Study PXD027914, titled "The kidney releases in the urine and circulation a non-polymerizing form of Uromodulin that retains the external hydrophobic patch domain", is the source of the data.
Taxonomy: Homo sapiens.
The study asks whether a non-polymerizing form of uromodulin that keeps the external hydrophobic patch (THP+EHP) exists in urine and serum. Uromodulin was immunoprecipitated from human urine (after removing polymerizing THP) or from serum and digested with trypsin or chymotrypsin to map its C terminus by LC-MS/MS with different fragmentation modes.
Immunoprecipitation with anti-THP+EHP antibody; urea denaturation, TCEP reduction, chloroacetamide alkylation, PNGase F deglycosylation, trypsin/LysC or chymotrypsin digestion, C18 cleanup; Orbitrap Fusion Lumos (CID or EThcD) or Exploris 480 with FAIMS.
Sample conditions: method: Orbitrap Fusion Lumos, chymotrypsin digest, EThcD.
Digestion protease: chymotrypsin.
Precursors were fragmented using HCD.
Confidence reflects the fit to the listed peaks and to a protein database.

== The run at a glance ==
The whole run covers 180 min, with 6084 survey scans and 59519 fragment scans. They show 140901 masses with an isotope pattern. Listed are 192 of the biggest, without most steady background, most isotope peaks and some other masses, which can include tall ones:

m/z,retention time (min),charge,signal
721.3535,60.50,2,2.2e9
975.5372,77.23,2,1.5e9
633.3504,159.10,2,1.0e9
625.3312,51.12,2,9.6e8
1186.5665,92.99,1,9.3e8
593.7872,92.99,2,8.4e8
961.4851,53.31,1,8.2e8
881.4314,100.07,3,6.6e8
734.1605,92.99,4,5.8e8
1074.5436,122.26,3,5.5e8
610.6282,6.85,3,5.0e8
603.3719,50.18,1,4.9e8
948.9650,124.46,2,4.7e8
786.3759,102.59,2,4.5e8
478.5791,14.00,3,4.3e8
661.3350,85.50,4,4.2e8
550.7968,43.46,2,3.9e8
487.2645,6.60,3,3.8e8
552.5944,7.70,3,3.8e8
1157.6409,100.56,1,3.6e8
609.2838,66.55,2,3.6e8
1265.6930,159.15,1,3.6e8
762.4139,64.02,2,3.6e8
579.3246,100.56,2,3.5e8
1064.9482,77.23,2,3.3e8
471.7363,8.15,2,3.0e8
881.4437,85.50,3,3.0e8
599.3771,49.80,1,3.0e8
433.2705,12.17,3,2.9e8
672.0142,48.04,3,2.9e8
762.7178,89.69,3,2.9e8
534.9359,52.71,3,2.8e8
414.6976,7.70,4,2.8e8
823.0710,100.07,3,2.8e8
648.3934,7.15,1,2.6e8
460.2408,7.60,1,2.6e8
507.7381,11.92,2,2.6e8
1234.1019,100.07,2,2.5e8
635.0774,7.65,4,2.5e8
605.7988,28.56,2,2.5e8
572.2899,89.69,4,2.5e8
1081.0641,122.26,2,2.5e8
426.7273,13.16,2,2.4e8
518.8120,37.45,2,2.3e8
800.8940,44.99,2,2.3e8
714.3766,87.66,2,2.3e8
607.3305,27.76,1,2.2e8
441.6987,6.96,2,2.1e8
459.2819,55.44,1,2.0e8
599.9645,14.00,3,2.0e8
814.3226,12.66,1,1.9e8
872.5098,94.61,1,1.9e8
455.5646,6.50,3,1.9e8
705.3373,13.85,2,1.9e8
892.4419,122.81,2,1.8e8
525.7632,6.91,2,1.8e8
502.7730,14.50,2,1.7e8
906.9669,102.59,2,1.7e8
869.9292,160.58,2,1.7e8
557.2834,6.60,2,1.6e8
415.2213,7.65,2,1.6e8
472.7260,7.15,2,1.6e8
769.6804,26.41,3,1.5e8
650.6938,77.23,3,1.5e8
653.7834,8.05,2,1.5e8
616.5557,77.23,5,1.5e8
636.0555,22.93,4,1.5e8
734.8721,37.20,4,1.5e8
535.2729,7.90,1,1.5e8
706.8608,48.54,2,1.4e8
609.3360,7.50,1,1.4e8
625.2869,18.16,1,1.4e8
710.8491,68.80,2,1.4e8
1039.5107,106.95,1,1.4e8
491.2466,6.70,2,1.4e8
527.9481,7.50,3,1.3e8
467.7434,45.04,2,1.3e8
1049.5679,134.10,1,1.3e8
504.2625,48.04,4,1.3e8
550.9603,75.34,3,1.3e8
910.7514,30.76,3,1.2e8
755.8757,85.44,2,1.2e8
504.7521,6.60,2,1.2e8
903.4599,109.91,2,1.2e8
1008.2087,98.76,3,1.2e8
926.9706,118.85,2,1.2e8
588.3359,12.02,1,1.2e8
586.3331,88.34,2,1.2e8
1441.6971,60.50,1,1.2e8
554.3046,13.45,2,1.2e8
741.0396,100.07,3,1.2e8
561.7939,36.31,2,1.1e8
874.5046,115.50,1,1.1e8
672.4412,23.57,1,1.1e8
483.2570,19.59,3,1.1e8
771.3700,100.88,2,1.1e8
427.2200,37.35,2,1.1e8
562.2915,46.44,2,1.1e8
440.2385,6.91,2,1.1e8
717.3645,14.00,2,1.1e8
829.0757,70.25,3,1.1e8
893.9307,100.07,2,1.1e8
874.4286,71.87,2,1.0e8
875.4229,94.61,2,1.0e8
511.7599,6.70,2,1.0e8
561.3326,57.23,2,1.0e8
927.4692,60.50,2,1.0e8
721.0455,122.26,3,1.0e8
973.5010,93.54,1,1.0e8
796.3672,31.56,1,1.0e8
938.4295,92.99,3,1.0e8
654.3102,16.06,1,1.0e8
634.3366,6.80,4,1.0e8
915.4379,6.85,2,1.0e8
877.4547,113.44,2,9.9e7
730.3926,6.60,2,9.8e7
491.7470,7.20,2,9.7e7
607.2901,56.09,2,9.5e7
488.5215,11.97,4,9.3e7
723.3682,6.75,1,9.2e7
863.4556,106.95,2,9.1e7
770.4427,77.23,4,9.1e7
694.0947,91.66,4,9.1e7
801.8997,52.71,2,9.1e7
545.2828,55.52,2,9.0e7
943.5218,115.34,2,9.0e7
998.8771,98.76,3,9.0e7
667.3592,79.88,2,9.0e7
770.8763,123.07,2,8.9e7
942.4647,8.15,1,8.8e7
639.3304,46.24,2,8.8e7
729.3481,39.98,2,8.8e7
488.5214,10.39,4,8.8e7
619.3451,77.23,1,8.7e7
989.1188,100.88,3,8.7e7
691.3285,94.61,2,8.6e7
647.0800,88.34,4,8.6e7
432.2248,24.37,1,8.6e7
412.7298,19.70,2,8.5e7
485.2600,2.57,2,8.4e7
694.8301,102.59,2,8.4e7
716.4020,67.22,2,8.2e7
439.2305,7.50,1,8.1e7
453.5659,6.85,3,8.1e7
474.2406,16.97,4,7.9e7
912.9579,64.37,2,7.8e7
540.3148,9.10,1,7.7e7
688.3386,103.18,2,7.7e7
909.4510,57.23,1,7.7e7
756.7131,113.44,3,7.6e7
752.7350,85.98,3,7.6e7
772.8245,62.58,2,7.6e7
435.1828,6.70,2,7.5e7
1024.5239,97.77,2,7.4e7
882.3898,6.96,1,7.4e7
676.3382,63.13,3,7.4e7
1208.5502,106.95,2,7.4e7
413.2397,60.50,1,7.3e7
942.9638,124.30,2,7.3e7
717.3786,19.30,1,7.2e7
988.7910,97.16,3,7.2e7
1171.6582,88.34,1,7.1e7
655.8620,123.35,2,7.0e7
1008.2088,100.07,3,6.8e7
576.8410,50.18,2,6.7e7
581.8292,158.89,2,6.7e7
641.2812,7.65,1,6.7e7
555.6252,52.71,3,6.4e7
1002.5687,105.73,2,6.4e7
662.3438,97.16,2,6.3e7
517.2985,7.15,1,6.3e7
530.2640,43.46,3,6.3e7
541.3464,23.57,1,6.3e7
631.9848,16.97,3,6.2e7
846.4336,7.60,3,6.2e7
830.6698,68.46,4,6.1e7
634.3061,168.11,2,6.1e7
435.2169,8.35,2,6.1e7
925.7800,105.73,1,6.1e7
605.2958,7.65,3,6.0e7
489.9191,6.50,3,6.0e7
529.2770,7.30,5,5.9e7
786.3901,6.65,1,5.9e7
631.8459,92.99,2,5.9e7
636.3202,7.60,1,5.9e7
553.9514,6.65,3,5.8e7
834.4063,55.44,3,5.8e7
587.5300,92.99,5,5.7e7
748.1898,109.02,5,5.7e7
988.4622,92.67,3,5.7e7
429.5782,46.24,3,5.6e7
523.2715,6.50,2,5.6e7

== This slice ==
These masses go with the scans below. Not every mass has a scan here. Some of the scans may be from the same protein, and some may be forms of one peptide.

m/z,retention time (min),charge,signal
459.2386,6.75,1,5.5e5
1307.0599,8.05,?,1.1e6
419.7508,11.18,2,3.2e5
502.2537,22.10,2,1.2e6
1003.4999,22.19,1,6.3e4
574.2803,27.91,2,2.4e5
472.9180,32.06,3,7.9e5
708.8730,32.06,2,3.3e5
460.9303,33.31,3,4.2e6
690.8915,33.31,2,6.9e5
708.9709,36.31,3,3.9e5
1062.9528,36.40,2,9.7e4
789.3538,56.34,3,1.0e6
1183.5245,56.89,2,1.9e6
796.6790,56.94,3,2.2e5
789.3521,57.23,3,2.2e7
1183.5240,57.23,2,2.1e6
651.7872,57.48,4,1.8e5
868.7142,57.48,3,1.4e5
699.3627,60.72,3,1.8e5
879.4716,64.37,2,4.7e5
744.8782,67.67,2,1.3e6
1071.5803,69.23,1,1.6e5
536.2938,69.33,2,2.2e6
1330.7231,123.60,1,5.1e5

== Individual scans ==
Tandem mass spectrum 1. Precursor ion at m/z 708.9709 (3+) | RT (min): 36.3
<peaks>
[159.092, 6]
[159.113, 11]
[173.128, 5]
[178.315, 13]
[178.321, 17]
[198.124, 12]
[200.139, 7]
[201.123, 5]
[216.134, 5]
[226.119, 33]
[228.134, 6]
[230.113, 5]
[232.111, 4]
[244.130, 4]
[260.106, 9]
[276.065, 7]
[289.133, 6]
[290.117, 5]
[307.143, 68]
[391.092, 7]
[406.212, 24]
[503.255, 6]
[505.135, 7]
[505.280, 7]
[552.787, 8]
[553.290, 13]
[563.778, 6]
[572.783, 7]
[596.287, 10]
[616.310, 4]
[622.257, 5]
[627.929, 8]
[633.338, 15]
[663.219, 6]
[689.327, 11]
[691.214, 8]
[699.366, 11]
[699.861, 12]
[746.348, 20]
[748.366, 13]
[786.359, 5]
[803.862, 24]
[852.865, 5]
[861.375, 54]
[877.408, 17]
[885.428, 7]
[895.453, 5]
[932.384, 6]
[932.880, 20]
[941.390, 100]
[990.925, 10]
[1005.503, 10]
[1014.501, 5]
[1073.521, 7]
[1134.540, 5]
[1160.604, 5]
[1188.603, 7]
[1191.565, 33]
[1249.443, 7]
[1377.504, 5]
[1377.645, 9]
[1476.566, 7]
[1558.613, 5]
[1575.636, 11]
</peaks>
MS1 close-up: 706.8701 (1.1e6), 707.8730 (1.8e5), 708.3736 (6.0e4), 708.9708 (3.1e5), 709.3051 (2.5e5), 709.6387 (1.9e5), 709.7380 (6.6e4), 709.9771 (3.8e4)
Best match: GSVC[Carbamidomethyl]DDNWGEKEDQVVC[Carbamidomethyl]K, 99%
Ions assigned:
m/z 159.092: immonium W
m/z 200.139: int QV-CO
m/z 216.134: a3
m/z 226.119: b3-H2O
m/z 228.134: int QV
m/z 232.111: int VC[Carbamidomethyl]-CO
m/z 244.130: b3
m/z 260.106: int VC[Carbamidomethyl]
m/z 276.065: int C[Carbamidomethyl]D
m/z 289.133: y2-H2O
m/z 290.117: y2-NH3
m/z 307.143: y2
m/z 391.092: int C[Carbamidomethyl]DD
m/z 406.212: y3
m/z 503.255: y8(2+)
m/z 505.135: int C[Carbamidomethyl]DDN
m/z 505.280: y4
m/z 596.287: y10(2+)
m/z 616.310: y5-NH3
m/z 627.929: y15(3+)
m/z 633.338: y5
m/z 689.327: y11(2+)
m/z 746.348: y12(2+)
m/z 748.366: y6
m/z 803.862: y13(2+)
m/z 852.865: y14-NH3(2+)
m/z 861.375: y14(2+)
m/z 877.408: y7
m/z 932.384: y15-H2O(2+)
m/z 932.880: y15-NH3(2+)
m/z 941.390: y15(2+)
m/z 990.925: y16(2+)
m/z 1005.503: y8
m/z 1134.540: y9
m/z 1191.565: y10
m/z 1377.645: y11

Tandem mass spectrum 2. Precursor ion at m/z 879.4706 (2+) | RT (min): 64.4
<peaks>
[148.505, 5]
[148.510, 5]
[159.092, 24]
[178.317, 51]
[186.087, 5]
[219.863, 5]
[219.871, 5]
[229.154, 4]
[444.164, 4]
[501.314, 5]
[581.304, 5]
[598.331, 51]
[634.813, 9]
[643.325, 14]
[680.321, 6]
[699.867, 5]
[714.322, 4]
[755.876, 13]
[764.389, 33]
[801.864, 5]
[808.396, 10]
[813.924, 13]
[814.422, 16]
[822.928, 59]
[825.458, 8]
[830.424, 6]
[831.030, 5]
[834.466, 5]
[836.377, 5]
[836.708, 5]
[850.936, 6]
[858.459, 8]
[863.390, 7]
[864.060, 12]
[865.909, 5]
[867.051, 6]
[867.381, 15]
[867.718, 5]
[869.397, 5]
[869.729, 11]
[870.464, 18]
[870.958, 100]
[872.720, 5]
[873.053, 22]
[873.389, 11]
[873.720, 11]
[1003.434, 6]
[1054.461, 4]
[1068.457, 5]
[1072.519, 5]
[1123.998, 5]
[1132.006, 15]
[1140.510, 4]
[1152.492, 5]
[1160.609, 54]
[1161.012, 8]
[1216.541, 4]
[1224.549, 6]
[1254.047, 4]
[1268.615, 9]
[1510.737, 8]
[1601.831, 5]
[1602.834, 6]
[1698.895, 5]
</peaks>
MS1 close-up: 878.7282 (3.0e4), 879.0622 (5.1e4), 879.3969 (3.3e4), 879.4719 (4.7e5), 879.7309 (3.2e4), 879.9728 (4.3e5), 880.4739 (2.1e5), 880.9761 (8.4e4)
Best match: RLVGGDNLC[Carbamidomethyl]SGRLEVL, 99%
Ions assigned:
m/z 581.304: b6-NH3
m/z 598.331: b6
m/z 634.813: b12-NH3(2+)
m/z 643.325: b12(2+)
m/z 699.867: b13(2+)
m/z 755.876: b14-NH3(2+)
m/z 764.389: b14(2+)
m/z 813.924: b15(2+)
m/z 814.422: b15(2+)+i
m/z 825.458: b8
m/z 870.464: p-H2O(2+)
m/z 870.958: p-NH3(2+)
m/z 1072.519: b10
m/z 1160.609: y10
m/z 1268.615: b12-NH3
m/z 1510.737: b14-NH3
m/z 1601.831: y15
m/z 1602.834: y15+i

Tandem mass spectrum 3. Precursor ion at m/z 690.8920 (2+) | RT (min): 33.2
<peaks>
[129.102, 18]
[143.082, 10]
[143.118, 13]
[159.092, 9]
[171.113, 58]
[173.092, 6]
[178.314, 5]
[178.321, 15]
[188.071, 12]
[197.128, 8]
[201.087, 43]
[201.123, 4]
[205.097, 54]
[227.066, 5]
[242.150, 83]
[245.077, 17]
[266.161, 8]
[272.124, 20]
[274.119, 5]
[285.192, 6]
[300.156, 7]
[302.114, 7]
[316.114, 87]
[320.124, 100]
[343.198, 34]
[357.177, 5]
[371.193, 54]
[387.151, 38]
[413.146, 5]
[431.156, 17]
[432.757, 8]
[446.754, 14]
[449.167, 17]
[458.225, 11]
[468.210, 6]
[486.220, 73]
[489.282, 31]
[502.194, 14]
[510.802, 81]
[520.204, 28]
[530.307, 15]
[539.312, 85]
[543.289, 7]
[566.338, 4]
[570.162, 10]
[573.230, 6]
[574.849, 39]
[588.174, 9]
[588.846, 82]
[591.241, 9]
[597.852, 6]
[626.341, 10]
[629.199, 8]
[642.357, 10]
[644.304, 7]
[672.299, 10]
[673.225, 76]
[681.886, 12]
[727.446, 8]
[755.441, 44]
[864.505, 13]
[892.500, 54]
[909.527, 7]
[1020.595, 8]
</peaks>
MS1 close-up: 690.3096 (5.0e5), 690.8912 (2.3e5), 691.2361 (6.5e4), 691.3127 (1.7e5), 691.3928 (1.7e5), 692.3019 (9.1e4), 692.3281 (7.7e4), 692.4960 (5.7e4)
Best match: SGRLEVLHKGVW, 99%
Ions assigned:
m/z 159.092: immonium W
m/z 205.097: y1
m/z 285.192: int KGV
m/z 446.754: b8(2+)
m/z 489.282: y4
m/z 510.802: b9(2+)
m/z 530.307: b10-H2O(2+)
m/z 539.312: b10(2+)
m/z 543.289: b5
m/z 588.846: b11(2+)
m/z 626.341: y5
m/z 642.357: b6
m/z 681.886: p-H2O(2+)
m/z 727.446: a7
m/z 755.441: b7
m/z 864.505: a8
m/z 892.500: b8
m/z 1020.595: b9

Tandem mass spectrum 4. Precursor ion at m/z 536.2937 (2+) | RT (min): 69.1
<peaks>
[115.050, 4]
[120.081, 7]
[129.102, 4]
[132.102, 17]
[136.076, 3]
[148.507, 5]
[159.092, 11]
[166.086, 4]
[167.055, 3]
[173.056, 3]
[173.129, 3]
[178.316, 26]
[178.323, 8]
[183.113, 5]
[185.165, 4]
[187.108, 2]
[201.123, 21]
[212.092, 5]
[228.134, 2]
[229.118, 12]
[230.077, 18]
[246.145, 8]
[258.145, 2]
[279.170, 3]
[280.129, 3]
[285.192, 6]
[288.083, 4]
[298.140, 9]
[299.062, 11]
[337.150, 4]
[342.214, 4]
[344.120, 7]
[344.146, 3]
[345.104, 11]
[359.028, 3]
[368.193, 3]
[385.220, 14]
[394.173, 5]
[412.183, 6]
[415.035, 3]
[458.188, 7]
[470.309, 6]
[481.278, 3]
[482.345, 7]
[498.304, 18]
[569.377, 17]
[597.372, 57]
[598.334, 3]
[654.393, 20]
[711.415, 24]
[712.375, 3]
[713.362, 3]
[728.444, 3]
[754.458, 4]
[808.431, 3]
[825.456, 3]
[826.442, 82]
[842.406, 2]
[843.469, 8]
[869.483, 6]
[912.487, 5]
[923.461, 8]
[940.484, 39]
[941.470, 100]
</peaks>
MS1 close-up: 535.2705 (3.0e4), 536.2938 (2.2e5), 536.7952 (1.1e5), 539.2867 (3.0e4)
Best match: DLRLVGGDNL, 99%
Ions assigned:
m/z 115.050: int GG
m/z 132.102: y1
m/z 173.056: int GD
m/z 201.123: a2
m/z 228.134: y2-H2O
m/z 229.118: b2
m/z 230.077: int DN
m/z 246.145: y2
m/z 344.120: int GGDN
m/z 344.146: y3-NH3
m/z 368.193: b3-NH3
m/z 385.220: b3
m/z 458.188: y5-NH3
m/z 470.309: a4
m/z 481.278: b4-NH3
m/z 482.345: int LRLV
m/z 498.304: b4
m/z 569.377: a5
m/z 597.372: b5
m/z 654.393: b6
m/z 711.415: b7
m/z 808.431: b8-H2O
m/z 825.456: y8-H2O
m/z 826.442: b8
m/z 843.469: y8
m/z 912.487: a9
m/z 923.461: b9-NH3
m/z 940.484: b9

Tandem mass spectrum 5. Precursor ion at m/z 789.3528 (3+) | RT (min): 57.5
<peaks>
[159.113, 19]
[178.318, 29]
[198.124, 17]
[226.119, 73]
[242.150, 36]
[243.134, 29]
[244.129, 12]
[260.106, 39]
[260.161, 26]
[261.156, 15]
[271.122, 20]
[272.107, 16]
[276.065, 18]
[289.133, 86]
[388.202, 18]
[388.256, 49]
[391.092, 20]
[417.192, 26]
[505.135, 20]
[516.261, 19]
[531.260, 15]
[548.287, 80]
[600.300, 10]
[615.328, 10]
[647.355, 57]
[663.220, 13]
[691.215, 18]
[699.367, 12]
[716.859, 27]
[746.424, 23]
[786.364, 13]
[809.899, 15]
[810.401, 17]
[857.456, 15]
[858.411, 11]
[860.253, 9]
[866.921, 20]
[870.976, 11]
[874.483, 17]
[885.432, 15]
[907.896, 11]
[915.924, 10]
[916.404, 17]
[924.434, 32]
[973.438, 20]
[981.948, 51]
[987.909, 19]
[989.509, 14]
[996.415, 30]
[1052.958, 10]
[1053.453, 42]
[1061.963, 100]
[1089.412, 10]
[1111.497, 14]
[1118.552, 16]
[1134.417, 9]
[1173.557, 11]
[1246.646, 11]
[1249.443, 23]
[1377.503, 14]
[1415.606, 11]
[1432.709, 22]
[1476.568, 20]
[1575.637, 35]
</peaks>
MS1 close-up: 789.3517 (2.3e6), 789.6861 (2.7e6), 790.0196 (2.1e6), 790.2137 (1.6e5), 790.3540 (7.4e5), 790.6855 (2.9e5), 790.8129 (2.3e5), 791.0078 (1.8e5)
Against scan 1, the neutral mass is about 241.15 Da heavier. Recurring here: scan 1's b3. Shifted by that mass: scan 1's y2 to 548.287 (y4 here), y3 to 647.355 (y5 here), y4 to 746.424 (y6 here), y5 to 874.483 (y7 here), y6 to 989.509 (y8 here).
Best match: GSVC[Carbamidomethyl]DDNWGEKEDQVVC[Carbamidomethyl]KQL, 99%
Ions assigned:
m/z 226.119: b3-H2O
m/z 242.150: y2-H2O
m/z 243.134: y2-NH3
m/z 244.129: b3
m/z 260.106: int VC[Carbamidomethyl]
m/z 260.161: y2
m/z 276.065: int C[Carbamidomethyl]D
m/z 289.133: int C[Carbamidomethyl]K
m/z 388.202: int VC[Carbamidomethyl]K
m/z 388.256: y3
m/z 391.092: int C[Carbamidomethyl]DD
m/z 417.192: int C[Carbamidomethyl]KQ
m/z 505.135: int C[Carbamidomethyl]DDN
m/z 516.261: int VC[Carbamidomethyl]KQ
m/z 531.260: y4-NH3
m/z 548.287: y4
m/z 647.355: y5
m/z 716.859: y12(2+)
m/z 746.424: y6
m/z 809.899: y13(2+)
m/z 810.401: y13(2+)+i
m/z 857.456: y7-NH3
m/z 858.411: y14-NH3(2+)
m/z 866.921: y14(2+)
m/z 874.483: y7
m/z 915.924: y15-NH3(2+)
m/z 924.434: y15(2+)
m/z 973.438: y16-NH3(2+)
m/z 981.948: y16(2+)
m/z 989.509: y8
m/z 1052.958: y17-H2O(2+)
m/z 1053.453: y17-NH3(2+)
m/z 1061.963: y17(2+)
m/z 1111.497: y18(2+)
m/z 1118.552: y9
m/z 1246.646: y10
m/z 1432.709: y12

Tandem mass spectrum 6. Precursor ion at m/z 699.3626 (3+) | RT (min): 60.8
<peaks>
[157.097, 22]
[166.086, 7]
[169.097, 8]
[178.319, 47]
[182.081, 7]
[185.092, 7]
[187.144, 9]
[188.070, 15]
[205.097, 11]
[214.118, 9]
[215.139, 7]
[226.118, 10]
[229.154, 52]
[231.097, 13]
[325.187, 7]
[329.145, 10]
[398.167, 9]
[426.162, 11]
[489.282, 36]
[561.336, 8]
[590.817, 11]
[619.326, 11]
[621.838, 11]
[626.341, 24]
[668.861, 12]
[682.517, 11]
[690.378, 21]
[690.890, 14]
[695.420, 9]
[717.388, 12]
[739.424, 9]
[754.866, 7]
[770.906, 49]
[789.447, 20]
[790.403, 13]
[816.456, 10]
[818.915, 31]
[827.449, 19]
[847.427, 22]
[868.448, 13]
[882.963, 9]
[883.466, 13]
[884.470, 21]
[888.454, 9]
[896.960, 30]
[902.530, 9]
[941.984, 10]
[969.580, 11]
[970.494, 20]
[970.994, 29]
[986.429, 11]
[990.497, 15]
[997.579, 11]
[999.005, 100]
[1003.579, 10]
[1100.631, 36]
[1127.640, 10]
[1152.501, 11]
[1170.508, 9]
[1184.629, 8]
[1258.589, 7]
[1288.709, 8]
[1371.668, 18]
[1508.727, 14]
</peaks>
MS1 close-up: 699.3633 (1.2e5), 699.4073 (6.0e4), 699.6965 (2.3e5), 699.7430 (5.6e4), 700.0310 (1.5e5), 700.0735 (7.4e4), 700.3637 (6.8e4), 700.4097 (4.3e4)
Relative to scan 3, this peptide measures about 715.30 Da heavier. The peaks in common include that scan's y1, y4 and y5. Moved by the same mass, divided by the ion's charge: scan 3's b5 to 1258.589 (b12 here), b9(2+) to 868.448 (b16(2+) here), b10(2+) to 896.960 (b17(2+) here).
Best match: VGGDNLC[Carbamidomethyl]SGRLEVLHKGVW, 99%
Ions assigned:
m/z 157.097: b2
m/z 205.097: y1
m/z 214.118: b3
m/z 329.145: b4
m/z 426.162: b5-NH3
m/z 489.282: y4
m/z 626.341: y5
m/z 690.890: y12(2+)
m/z 739.424: y6
m/z 770.906: y13(2+)
m/z 827.449: y14(2+)
m/z 868.448: b16(2+)
m/z 884.470: y15(2+)
m/z 888.454: b17-NH3(2+)
m/z 896.960: b17(2+)
m/z 941.984: y16(2+)
m/z 970.494: y17(2+)
m/z 970.994: y17(2+)+i
m/z 990.497: y18-NH3(2+)
m/z 999.005: y18(2+)
m/z 1258.589: b12
Likely interfering peptide: TRKVPQVSTPTLVEVSRSL/3 at m/z 699.74, with y5 561.336, y6 690.378, y7 789.447, y8 902.530, b9 997.579, y9 1003.579, y10 1100.631, y12 1288.709

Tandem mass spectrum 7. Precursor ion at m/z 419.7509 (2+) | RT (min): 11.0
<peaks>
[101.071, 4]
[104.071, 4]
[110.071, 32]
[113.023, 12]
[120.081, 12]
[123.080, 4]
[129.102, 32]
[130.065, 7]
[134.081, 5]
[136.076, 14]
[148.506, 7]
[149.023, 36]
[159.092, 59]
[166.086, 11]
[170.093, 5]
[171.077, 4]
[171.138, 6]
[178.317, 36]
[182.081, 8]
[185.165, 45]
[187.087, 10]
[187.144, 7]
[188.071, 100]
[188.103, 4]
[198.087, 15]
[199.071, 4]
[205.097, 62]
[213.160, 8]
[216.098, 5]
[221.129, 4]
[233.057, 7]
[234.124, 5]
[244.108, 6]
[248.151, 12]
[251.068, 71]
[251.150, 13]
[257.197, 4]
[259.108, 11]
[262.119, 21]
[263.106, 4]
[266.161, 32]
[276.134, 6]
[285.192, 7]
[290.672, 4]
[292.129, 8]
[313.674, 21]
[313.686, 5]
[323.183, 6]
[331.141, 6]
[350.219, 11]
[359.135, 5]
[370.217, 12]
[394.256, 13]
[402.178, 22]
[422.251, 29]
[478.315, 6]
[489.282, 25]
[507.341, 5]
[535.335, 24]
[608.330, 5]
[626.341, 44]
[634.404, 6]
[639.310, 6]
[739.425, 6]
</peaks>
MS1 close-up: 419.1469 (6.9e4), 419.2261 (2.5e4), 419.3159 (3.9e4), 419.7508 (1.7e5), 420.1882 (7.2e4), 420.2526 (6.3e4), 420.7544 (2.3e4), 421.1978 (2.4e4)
Relative to scan 3, this peptide measures about 542.28 Da lighter. Shared peaks include scan 3's y1, y4 and y5. Shifted by that mass: scan 3's b7 to 213.160 (b2 here), b8 to 350.219 (b3 here), b9 to 478.315 (b4 here).
Best match: VLHKGVW, 99%
Ions assigned:
m/z 110.071: immonium H
m/z 159.092: immonium W
m/z 185.165: a2
m/z 187.087: y1-H2O
m/z 205.097: y1
m/z 213.160: b2
m/z 285.192: int KGV
m/z 313.674: y5(2+)
m/z 323.183: int HKG
m/z 350.219: b3
m/z 370.217: y6(2+)
m/z 422.251: int HKGV
m/z 478.315: b4
m/z 489.282: y4
m/z 507.341: a5
m/z 535.335: b5
m/z 626.341: y5
m/z 634.404: b6
m/z 739.425: y6

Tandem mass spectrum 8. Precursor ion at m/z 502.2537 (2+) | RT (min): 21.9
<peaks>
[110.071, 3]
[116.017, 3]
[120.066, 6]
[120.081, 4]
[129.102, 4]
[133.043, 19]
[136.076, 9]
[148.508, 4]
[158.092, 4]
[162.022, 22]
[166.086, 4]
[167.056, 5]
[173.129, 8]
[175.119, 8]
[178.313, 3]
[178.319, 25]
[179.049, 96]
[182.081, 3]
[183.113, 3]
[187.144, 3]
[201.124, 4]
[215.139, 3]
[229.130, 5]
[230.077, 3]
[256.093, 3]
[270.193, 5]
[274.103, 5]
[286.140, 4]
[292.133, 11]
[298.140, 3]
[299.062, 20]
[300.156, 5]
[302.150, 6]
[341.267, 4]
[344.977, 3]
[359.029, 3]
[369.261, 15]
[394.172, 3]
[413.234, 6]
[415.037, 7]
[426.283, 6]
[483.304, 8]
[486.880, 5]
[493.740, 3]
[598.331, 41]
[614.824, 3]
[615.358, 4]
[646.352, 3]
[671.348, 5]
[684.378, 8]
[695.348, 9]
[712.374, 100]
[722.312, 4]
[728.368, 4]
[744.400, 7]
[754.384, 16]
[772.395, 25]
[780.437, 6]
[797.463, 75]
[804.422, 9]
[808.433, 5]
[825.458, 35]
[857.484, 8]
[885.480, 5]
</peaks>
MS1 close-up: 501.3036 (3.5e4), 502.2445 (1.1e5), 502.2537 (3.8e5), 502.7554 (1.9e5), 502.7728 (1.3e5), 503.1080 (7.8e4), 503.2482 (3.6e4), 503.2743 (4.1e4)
Best match: RLVGGDNLC[Carbamidomethyl], 99%
Ions assigned:
m/z 133.043: immonium C(cam)
m/z 179.049: y1
m/z 230.077: int DN
m/z 270.193: b2
m/z 292.133: y2
m/z 341.267: a3
m/z 369.261: b3
m/z 413.234: b8(2+)
m/z 426.283: b4
m/z 483.304: b5
m/z 493.740: p-NH3(2+)
m/z 598.331: b6
m/z 684.378: a7
m/z 695.348: b7-NH3
m/z 712.374: b7
m/z 797.463: a8
m/z 808.433: b8-NH3
m/z 825.458: b8

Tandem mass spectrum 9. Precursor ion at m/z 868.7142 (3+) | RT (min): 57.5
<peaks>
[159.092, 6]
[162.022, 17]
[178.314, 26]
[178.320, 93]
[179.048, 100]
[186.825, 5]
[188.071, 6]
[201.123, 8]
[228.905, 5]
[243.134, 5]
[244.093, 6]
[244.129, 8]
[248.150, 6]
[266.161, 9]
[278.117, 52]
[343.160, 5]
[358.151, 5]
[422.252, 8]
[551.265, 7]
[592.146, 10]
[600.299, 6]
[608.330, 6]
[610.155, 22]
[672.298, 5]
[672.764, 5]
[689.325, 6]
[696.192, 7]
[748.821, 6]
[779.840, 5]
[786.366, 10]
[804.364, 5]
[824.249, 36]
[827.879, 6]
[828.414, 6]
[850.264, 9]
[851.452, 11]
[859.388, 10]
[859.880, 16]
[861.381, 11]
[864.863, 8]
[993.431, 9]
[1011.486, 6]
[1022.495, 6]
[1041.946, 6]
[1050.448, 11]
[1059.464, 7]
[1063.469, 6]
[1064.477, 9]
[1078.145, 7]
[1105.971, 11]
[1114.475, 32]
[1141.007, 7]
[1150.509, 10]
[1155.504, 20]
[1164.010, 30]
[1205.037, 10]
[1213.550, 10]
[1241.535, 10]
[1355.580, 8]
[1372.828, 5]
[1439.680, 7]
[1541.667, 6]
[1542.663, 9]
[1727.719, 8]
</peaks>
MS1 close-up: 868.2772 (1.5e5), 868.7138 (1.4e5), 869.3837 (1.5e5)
Best match: HKGVWGSVC[Carbamidomethyl]DDNWGEKEDQVVC[Carbamidomethyl], 99%
Ions assigned:
m/z 159.092: immonium W
m/z 179.048: y1
m/z 244.093: int DQ
m/z 244.129: int GSV
m/z 248.150: b2-H2O
m/z 266.161: b2
m/z 278.117: y2
m/z 343.160: int DQV
m/z 358.151: int NWG
m/z 422.252: b4
m/z 608.330: b5
m/z 851.452: b8
m/z 1011.486: b9
m/z 1050.448: b18(2+)
m/z 1063.469: y9
m/z 1105.971: b19-NH3(2+)
m/z 1114.475: b19(2+)
m/z 1155.504: b20-NH3(2+)
m/z 1164.010: b20(2+)
m/z 1205.037: b21-NH3(2+)
m/z 1213.550: b21(2+)
m/z 1241.535: b11
m/z 1355.580: b12
m/z 1541.667: b13
m/z 1542.663: b13+i
m/z 1727.719: b15

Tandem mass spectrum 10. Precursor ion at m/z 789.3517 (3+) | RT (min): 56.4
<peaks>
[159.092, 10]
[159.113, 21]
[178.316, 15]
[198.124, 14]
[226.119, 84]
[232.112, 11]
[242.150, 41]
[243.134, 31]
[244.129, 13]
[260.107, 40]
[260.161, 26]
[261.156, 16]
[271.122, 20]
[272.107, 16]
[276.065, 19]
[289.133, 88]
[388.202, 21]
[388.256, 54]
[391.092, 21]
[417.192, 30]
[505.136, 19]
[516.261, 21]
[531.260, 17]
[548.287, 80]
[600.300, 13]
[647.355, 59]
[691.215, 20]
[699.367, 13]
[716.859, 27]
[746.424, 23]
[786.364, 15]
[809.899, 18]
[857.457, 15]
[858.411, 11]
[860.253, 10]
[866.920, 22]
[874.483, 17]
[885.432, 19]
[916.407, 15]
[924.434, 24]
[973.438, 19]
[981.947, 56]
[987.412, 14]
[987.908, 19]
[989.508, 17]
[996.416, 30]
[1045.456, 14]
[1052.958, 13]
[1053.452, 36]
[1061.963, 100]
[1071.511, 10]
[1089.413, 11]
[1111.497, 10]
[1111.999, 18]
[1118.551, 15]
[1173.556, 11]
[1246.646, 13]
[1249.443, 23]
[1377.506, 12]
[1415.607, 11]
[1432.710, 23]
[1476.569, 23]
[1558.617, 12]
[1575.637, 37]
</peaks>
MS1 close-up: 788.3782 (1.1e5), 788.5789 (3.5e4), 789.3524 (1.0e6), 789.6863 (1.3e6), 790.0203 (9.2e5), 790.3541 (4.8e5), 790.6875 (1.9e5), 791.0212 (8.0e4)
The same precursor as scan 5. The peaks in common include scan 5's y12, y12(2+), y13(2+), y14(2+), y15(2+), y16(2+), y17(2+) and y18(2+).
Best match: GSVC[Carbamidomethyl]DDNWGEKEDQVVC[Carbamidomethyl]KQL, 99%
Ions assigned:
m/z 159.092: immonium W
m/z 226.119: b3-H2O
m/z 232.112: int VC[Carbamidomethyl]-CO
m/z 242.150: y2-H2O
m/z 243.134: y2-NH3
m/z 244.129: b3
m/z 260.107: int VC[Carbamidomethyl]
m/z 260.161: y2
m/z 276.065: int C[Carbamidomethyl]D
m/z 289.133: int C[Carbamidomethyl]K
m/z 388.202: int VC[Carbamidomethyl]K
m/z 388.256: y3
m/z 391.092: int C[Carbamidomethyl]DD
m/z 417.192: int C[Carbamidomethyl]KQ
m/z 505.136: int C[Carbamidomethyl]DDN
m/z 516.261: int VC[Carbamidomethyl]KQ
m/z 531.260: y4-NH3
m/z 548.287: y4
m/z 647.355: y5
m/z 716.859: y12(2+)
m/z 746.424: y6
m/z 809.899: y13(2+)
m/z 857.457: y7-NH3
m/z 858.411: y14-NH3(2+)
m/z 866.920: y14(2+)
m/z 874.483: y7
m/z 924.434: y15(2+)
m/z 973.438: y16-NH3(2+)
m/z 981.947: y16(2+)
m/z 989.508: y8
m/z 1052.958: y17-H2O(2+)
m/z 1053.452: y17-NH3(2+)
m/z 1061.963: y17(2+)
m/z 1111.497: y18(2+)
m/z 1111.999: y18(2+)+i
m/z 1118.551: y9
m/z 1246.646: y10
m/z 1432.710: y12

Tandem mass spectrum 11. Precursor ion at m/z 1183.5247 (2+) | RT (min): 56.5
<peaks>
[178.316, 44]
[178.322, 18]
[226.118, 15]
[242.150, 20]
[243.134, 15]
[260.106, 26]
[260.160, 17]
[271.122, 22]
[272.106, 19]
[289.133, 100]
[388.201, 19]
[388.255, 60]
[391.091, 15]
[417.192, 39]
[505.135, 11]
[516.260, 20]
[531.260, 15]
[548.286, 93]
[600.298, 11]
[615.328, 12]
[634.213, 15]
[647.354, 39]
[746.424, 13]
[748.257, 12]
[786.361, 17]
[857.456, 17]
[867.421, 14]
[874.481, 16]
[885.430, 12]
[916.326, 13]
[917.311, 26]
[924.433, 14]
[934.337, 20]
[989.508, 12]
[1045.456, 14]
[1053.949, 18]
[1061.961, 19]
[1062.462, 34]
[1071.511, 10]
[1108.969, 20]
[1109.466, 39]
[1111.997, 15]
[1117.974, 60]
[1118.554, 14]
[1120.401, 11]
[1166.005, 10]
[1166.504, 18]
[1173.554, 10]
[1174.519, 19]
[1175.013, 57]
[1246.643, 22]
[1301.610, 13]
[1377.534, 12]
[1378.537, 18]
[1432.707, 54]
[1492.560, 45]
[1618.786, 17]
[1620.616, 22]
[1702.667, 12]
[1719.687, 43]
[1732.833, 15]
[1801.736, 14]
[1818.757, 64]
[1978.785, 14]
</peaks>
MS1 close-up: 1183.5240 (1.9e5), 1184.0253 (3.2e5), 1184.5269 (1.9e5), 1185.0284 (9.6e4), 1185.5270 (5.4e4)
Same neutral mass as scan 10, at another charge and at about the same time. Recurring here: that scan's y6, y7, y8, y9, y10, y12, y15(2+) and y17(2+).
Best match: GSVC[Carbamidomethyl]DDNWGEKEDQVVC[Carbamidomethyl]KQL, 99%
Ions assigned:
m/z 226.118: b3-H2O
m/z 242.150: y2-H2O
m/z 243.134: y2-NH3
m/z 260.106: int VC[Carbamidomethyl]
m/z 260.160: y2
m/z 289.133: int C[Carbamidomethyl]K
m/z 388.201: int VC[Carbamidomethyl]K
m/z 388.255: y3
m/z 391.091: int C[Carbamidomethyl]DD
m/z 417.192: int C[Carbamidomethyl]KQ
m/z 505.135: int C[Carbamidomethyl]DDN
m/z 516.260: int VC[Carbamidomethyl]KQ
m/z 531.260: y4-NH3
m/z 548.286: y4
m/z 634.213: b6
m/z 647.354: y5
m/z 746.424: y6
m/z 748.257: b7
m/z 857.456: y7-NH3
m/z 874.481: y7
m/z 916.326: b8-H2O
m/z 917.311: b8-NH3
m/z 924.433: y15(2+)
m/z 934.337: b8
m/z 989.508: y8
m/z 1053.949: b18(2+)
m/z 1061.961: y17(2+)
m/z 1062.462: y17(2+)+i
m/z 1108.969: b19-H2O(2+)
m/z 1109.466: b19-NH3(2+)
m/z 1117.974: b19(2+)
m/z 1118.554: y9
m/z 1120.401: b10
m/z 1174.519: p-H2O(2+)
m/z 1175.013: p-NH3(2+)
m/z 1246.643: y10
m/z 1377.534: b12
m/z 1378.537: b12+i
m/z 1432.707: y12
m/z 1492.560: b13
m/z 1618.786: y13
m/z 1620.616: b14
m/z 1702.667: b15-NH3
m/z 1719.687: b15
m/z 1732.833: y14
m/z 1801.736: b16-NH3
m/z 1818.757: b16
m/z 1978.785: b17

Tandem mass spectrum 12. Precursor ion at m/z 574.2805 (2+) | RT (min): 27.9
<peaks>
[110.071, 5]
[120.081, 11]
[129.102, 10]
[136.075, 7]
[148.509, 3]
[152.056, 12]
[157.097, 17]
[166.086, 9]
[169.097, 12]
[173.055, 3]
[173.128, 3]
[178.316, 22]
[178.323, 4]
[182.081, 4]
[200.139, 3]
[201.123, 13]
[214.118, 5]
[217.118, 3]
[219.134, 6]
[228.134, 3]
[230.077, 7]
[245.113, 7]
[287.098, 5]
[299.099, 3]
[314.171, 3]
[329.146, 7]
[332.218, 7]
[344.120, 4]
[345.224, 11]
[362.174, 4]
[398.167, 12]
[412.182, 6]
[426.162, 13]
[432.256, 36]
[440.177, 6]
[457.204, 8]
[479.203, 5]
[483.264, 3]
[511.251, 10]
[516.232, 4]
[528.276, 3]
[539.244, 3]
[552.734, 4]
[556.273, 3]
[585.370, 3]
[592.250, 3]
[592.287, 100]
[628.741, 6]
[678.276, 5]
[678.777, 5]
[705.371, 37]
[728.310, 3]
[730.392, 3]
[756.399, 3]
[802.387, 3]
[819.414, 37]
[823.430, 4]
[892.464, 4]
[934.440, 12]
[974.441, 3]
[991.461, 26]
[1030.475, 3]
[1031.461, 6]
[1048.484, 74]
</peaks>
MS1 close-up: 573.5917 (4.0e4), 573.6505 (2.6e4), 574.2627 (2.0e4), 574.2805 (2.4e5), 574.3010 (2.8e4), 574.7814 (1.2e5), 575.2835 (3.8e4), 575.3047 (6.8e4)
Against scan 6, the neutral mass is about 948.52 Da lighter. Recurring here: that scan's b2, b3 and b4.
Best match: VGGDNLC[Carbamidomethyl]SGRL, 99%
Ions assigned:
m/z 129.102: a2
m/z 157.097: b2
m/z 173.055: int GD
m/z 200.139: int NL-CO
m/z 214.118: b3
m/z 228.134: int NL
m/z 230.077: int DN
m/z 287.098: int GDN
m/z 329.146: b4
m/z 344.120: int GGDN
m/z 345.224: y3
m/z 426.162: b5-NH3
m/z 432.256: y4
m/z 516.232: y10-NH3(2+)
m/z 528.276: a6
m/z 539.244: b6-NH3
m/z 556.273: b6
m/z 592.287: y5
m/z 705.371: y6
m/z 802.387: y7-NH3
m/z 819.414: y7
m/z 934.440: y8
m/z 974.441: y9-NH3
m/z 991.461: y9
m/z 1030.475: y10-H2O
m/z 1031.461: y10-NH3
m/z 1048.484: y10

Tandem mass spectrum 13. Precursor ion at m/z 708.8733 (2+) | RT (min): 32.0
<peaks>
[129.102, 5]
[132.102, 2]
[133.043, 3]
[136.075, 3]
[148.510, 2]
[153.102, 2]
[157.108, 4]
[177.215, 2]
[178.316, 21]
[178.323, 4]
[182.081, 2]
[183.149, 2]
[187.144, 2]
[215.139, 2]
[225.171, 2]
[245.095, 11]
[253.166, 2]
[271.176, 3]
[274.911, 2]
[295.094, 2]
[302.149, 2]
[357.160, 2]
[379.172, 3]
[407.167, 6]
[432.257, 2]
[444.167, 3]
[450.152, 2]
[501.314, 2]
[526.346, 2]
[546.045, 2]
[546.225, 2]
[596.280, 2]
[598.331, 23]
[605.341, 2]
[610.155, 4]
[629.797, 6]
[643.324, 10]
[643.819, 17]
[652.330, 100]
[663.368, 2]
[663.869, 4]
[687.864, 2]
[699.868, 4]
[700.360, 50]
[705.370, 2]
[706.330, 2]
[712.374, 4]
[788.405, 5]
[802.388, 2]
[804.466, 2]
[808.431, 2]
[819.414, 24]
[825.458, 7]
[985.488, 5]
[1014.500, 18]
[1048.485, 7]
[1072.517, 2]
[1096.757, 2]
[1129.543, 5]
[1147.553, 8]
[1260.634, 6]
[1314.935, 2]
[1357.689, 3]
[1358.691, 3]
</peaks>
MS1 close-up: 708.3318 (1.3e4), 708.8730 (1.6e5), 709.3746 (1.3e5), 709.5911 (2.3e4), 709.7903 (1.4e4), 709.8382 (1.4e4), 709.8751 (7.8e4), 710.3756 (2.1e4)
Relative to scan 12, this peptide measures about 269.19 Da heavier. The peaks in common include scan 12's y4, y6, y7 and y10. Moved by the same mass: scan 12's b4 to 598.331 (b6 here), b6 to 825.458 (b8 here), y9 to 1260.634 (y12 here).
Best match: RLVGGDNLC[Carbamidomethyl]SGRL, 99%
Ions assigned:
m/z 132.102: y1
m/z 133.043: immonium C(cam)
m/z 253.166: b2-NH3
m/z 271.176: y2-NH3
m/z 432.257: y4
m/z 598.331: b6
m/z 643.324: b12(2+)
m/z 699.868: p-H2O(2+)
m/z 700.360: p-NH3(2+)
m/z 705.370: y6
m/z 712.374: b7
m/z 802.388: y7-NH3
m/z 808.431: b8-NH3
m/z 819.414: y7
m/z 825.458: b8
m/z 985.488: b9
m/z 1048.485: y10
m/z 1072.517: b10
m/z 1129.543: b11
m/z 1147.553: y11
m/z 1260.634: y12

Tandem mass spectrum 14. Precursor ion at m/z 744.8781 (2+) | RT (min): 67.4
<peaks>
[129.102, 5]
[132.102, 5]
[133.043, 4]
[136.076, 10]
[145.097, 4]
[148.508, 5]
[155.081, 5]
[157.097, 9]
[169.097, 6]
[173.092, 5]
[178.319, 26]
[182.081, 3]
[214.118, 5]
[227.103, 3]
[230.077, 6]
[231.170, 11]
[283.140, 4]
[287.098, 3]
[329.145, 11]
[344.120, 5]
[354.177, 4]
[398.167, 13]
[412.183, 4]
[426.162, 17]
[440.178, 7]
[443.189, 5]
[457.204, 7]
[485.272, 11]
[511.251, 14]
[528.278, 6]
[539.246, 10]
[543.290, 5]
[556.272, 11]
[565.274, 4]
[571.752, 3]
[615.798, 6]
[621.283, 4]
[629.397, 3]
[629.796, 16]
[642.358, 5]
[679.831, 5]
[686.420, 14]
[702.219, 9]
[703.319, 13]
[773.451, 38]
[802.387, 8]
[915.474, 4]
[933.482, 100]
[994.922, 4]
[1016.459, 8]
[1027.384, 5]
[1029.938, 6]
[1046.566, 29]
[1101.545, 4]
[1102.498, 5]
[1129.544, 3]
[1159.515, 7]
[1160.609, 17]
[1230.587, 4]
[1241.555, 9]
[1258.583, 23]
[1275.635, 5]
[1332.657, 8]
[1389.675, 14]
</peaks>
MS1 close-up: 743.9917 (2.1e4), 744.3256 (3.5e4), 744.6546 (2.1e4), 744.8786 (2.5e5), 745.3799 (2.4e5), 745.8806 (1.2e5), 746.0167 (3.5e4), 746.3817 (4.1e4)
Against scan 2, the neutral mass is about 269.18 Da lighter. Shared peaks include scan 2's y10. Shifted by that mass, divided by the ion's charge: scan 2's b6 to 329.145 (b4 here), b8 to 556.272 (b6 here), b13(2+) to 565.274 (b11(2+) here), b14(2+) to 629.796 (b12(2+) here), y15 to 1332.657 (y12 here).
Best match: VGGDNLC[Carbamidomethyl]SGRLEVL, 99%
Ions assigned:
m/z 129.102: a2
m/z 132.102: y1
m/z 133.043: immonium C(cam)
m/z 157.097: b2
m/z 214.118: b3
m/z 230.077: int DN
m/z 231.170: y2
m/z 287.098: int GDN
m/z 329.145: b4
m/z 344.120: int GGDN
m/z 426.162: b5-NH3
m/z 443.189: b5
m/z 528.278: a6
m/z 539.246: b6-NH3
m/z 556.272: b6
m/z 565.274: b11(2+)
m/z 621.283: b12-NH3(2+)
m/z 629.397: y5
m/z 629.796: b12(2+)
m/z 686.420: y6
m/z 773.451: y7
m/z 915.474: y8-H2O
m/z 933.482: y8
m/z 1016.459: b10
m/z 1046.566: y9
m/z 1101.545: a11
m/z 1129.544: b11
m/z 1160.609: y10
m/z 1230.587: a12
m/z 1241.555: b12-NH3
m/z 1258.583: b12
m/z 1275.635: y11
m/z 1332.657: y12
m/z 1389.675: y13

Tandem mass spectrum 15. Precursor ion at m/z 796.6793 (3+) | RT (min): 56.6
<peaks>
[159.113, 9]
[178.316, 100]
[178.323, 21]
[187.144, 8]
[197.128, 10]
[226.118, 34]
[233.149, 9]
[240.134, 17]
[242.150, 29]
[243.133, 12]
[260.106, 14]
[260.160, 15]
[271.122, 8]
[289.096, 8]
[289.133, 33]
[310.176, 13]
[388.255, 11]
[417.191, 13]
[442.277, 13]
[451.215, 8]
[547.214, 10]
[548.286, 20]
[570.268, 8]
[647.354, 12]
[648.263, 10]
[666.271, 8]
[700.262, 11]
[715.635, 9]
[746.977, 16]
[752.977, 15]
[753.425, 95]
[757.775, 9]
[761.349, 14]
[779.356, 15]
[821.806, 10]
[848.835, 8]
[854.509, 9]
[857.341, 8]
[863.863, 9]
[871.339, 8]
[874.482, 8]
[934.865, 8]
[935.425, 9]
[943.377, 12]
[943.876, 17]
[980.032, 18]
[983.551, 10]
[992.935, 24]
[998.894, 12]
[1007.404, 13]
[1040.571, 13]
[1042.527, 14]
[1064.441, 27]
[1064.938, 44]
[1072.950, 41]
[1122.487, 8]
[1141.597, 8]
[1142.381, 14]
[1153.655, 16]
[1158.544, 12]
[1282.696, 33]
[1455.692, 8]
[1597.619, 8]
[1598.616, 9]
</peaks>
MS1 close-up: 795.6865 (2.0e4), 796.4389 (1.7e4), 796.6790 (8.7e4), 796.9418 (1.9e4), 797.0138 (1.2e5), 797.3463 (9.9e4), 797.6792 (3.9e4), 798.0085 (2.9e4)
Relative to scan 5, the neutral mass is about 21.98 Da heavier. Shared peaks include scan 5's y2, y3, y4, y5 and y7. Moved by the same mass, divided by the ion's charge: scan 5's y15(2+) to 935.425, y16(2+) to 992.935, y17(2+) to 1072.950, y18(2+) to 1122.487.
Best match: GSVC[Carbamidomethyl]DDNWGEKEDQVVC[Carbamidomethyl]KQL + a sodium ion in place of a proton (+21.982 Da) (site open), 90%
Ions assigned:
m/z 226.118: b3-H2O
m/z 242.150: y2-H2O
m/z 243.133: y2-NH3
m/z 260.160: y2
m/z 388.255: y3
m/z 417.191: int C[Carbamidomethyl]KQ
m/z 548.286: y4
m/z 647.354: y5
m/z 700.262: b12(2+)
m/z 715.635: y17(3+)
m/z 757.775: b13(2+)
m/z 821.806: b14(2+)
m/z 871.339: b15(2+)
m/z 874.482: y7
m/z 935.425: y15(2+)
m/z 992.935: y16(2+)
m/z 1064.441: y17-NH3(2+)
m/z 1064.938: b18(2+)
m/z 1072.950: y17(2+)
m/z 1122.487: y18(2+)
m/z 1142.381: b10

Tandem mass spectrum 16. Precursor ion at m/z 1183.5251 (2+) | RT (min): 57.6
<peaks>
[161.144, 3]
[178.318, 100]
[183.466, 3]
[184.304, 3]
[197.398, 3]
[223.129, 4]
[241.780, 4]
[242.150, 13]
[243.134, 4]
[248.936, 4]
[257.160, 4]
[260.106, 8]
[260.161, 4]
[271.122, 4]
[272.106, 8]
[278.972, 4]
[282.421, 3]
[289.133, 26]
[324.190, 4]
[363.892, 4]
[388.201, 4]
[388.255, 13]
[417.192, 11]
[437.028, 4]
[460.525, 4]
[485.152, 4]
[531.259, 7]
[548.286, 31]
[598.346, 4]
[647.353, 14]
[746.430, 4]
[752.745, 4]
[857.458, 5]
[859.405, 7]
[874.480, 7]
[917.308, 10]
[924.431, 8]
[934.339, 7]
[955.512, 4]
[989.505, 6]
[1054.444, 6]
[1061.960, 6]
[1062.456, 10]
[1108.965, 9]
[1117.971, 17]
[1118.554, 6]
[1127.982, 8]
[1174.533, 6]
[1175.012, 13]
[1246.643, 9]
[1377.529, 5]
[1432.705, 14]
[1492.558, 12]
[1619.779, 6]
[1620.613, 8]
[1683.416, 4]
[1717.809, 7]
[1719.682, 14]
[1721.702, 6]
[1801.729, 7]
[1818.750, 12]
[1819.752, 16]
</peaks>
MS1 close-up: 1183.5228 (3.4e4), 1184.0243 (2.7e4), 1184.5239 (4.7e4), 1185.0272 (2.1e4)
The same precursor as scan 11. Recurring here: that scan's y6, y7, y8, y9, y10, y12, y15(2+) and y17(2+).
Best match: GSVC[Carbamidomethyl]DDNWGEKEDQVVC[Carbamidomethyl]KQL, 99%
Ions assigned:
m/z 242.150: y2-H2O
m/z 243.134: y2-NH3
m/z 257.160: int KQ
m/z 260.106: int VC[Carbamidomethyl]
m/z 260.161: y2
m/z 289.133: int C[Carbamidomethyl]K
m/z 388.201: int VC[Carbamidomethyl]K
m/z 388.255: y3
m/z 417.192: int C[Carbamidomethyl]KQ
m/z 531.259: y4-NH3
m/z 548.286: y4
m/z 647.353: y5
m/z 746.430: y6
m/z 857.458: y7-NH3
m/z 874.480: y7
m/z 917.308: b8-NH3
m/z 924.431: y15(2+)
m/z 934.339: b8
m/z 989.505: y8
m/z 1061.960: y17(2+)
m/z 1062.456: y17(2+)+i
m/z 1108.965: b19-H2O(2+)
m/z 1117.971: b19(2+)
m/z 1118.554: y9
m/z 1175.012: p-NH3(2+)
m/z 1246.643: y10
m/z 1377.529: b12
m/z 1432.705: y12
m/z 1492.558: b13
m/z 1620.613: b14
m/z 1719.682: b15
m/z 1801.729: b16-NH3
m/z 1818.750: b16
m/z 1819.752: b16+i

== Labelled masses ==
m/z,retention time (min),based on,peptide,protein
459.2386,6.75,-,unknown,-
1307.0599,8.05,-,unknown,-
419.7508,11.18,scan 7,VLHKGVW,CD5L
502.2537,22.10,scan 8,RLVGGDNLC[Carbamidomethyl],CD5L
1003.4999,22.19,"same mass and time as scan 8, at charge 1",RLVGGDNLC[Carbamidomethyl],CD5L
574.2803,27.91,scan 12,VGGDNLC[Carbamidomethyl]SGRL,CD5L
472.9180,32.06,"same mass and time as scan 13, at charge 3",RLVGGDNLC[Carbamidomethyl]SGRL,CD5L
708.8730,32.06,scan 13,RLVGGDNLC[Carbamidomethyl]SGRL,CD5L
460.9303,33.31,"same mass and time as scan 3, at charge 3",SGRLEVLHKGVW,CD5L
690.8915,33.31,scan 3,SGRLEVLHKGVW,CD5L
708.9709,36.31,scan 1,GSVC[Carbamidomethyl]DDNWGEKEDQVVC[Carbamidomethyl]K,CD5L
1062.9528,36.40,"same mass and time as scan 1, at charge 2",GSVC[Carbamidomethyl]DDNWGEKEDQVVC[Carbamidomethyl]K,CD5L
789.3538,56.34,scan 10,GSVC[Carbamidomethyl]DDNWGEKEDQVVC[Carbamidomethyl]KQL,CD5L
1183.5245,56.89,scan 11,GSVC[Carbamidomethyl]DDNWGEKEDQVVC[Carbamidomethyl]KQL,CD5L
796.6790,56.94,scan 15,"GSVC[Carbamidomethyl]DDNWGEKEDQVVC[Carbamidomethyl]KQL plus a sodium ion in place of a proton (+21.982 Da), site not determined",CD5L
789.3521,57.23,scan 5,GSVC[Carbamidomethyl]DDNWGEKEDQVVC[Carbamidomethyl]KQL,CD5L
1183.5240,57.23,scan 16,GSVC[Carbamidomethyl]DDNWGEKEDQVVC[Carbamidomethyl]KQL,CD5L
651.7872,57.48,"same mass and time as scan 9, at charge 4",HKGVWGSVC[Carbamidomethyl]DDNWGEKEDQVVC[Carbamidomethyl],CD5L
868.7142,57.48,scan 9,HKGVWGSVC[Carbamidomethyl]DDNWGEKEDQVVC[Carbamidomethyl],CD5L
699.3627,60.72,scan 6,VGGDNLC[Carbamidomethyl]SGRLEVLHKGVW,CD5L
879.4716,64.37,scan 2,RLVGGDNLC[Carbamidomethyl]SGRLEVL,CD5L
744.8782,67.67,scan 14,VGGDNLC[Carbamidomethyl]SGRLEVL,CD5L
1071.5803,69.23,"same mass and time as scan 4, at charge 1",DLRLVGGDNL,CD5L
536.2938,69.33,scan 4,DLRLVGGDNL,CD5L
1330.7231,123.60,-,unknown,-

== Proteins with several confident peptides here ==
- Scans 1, 2, 3, 4, 5, 6, 7, 8, 9, 10, 11, 12, 13, 14, 15 and 16: 12 peptides of CD5 antigen-like (CD5L, O43866). These scans cover residues 243-285 of its 347 residues.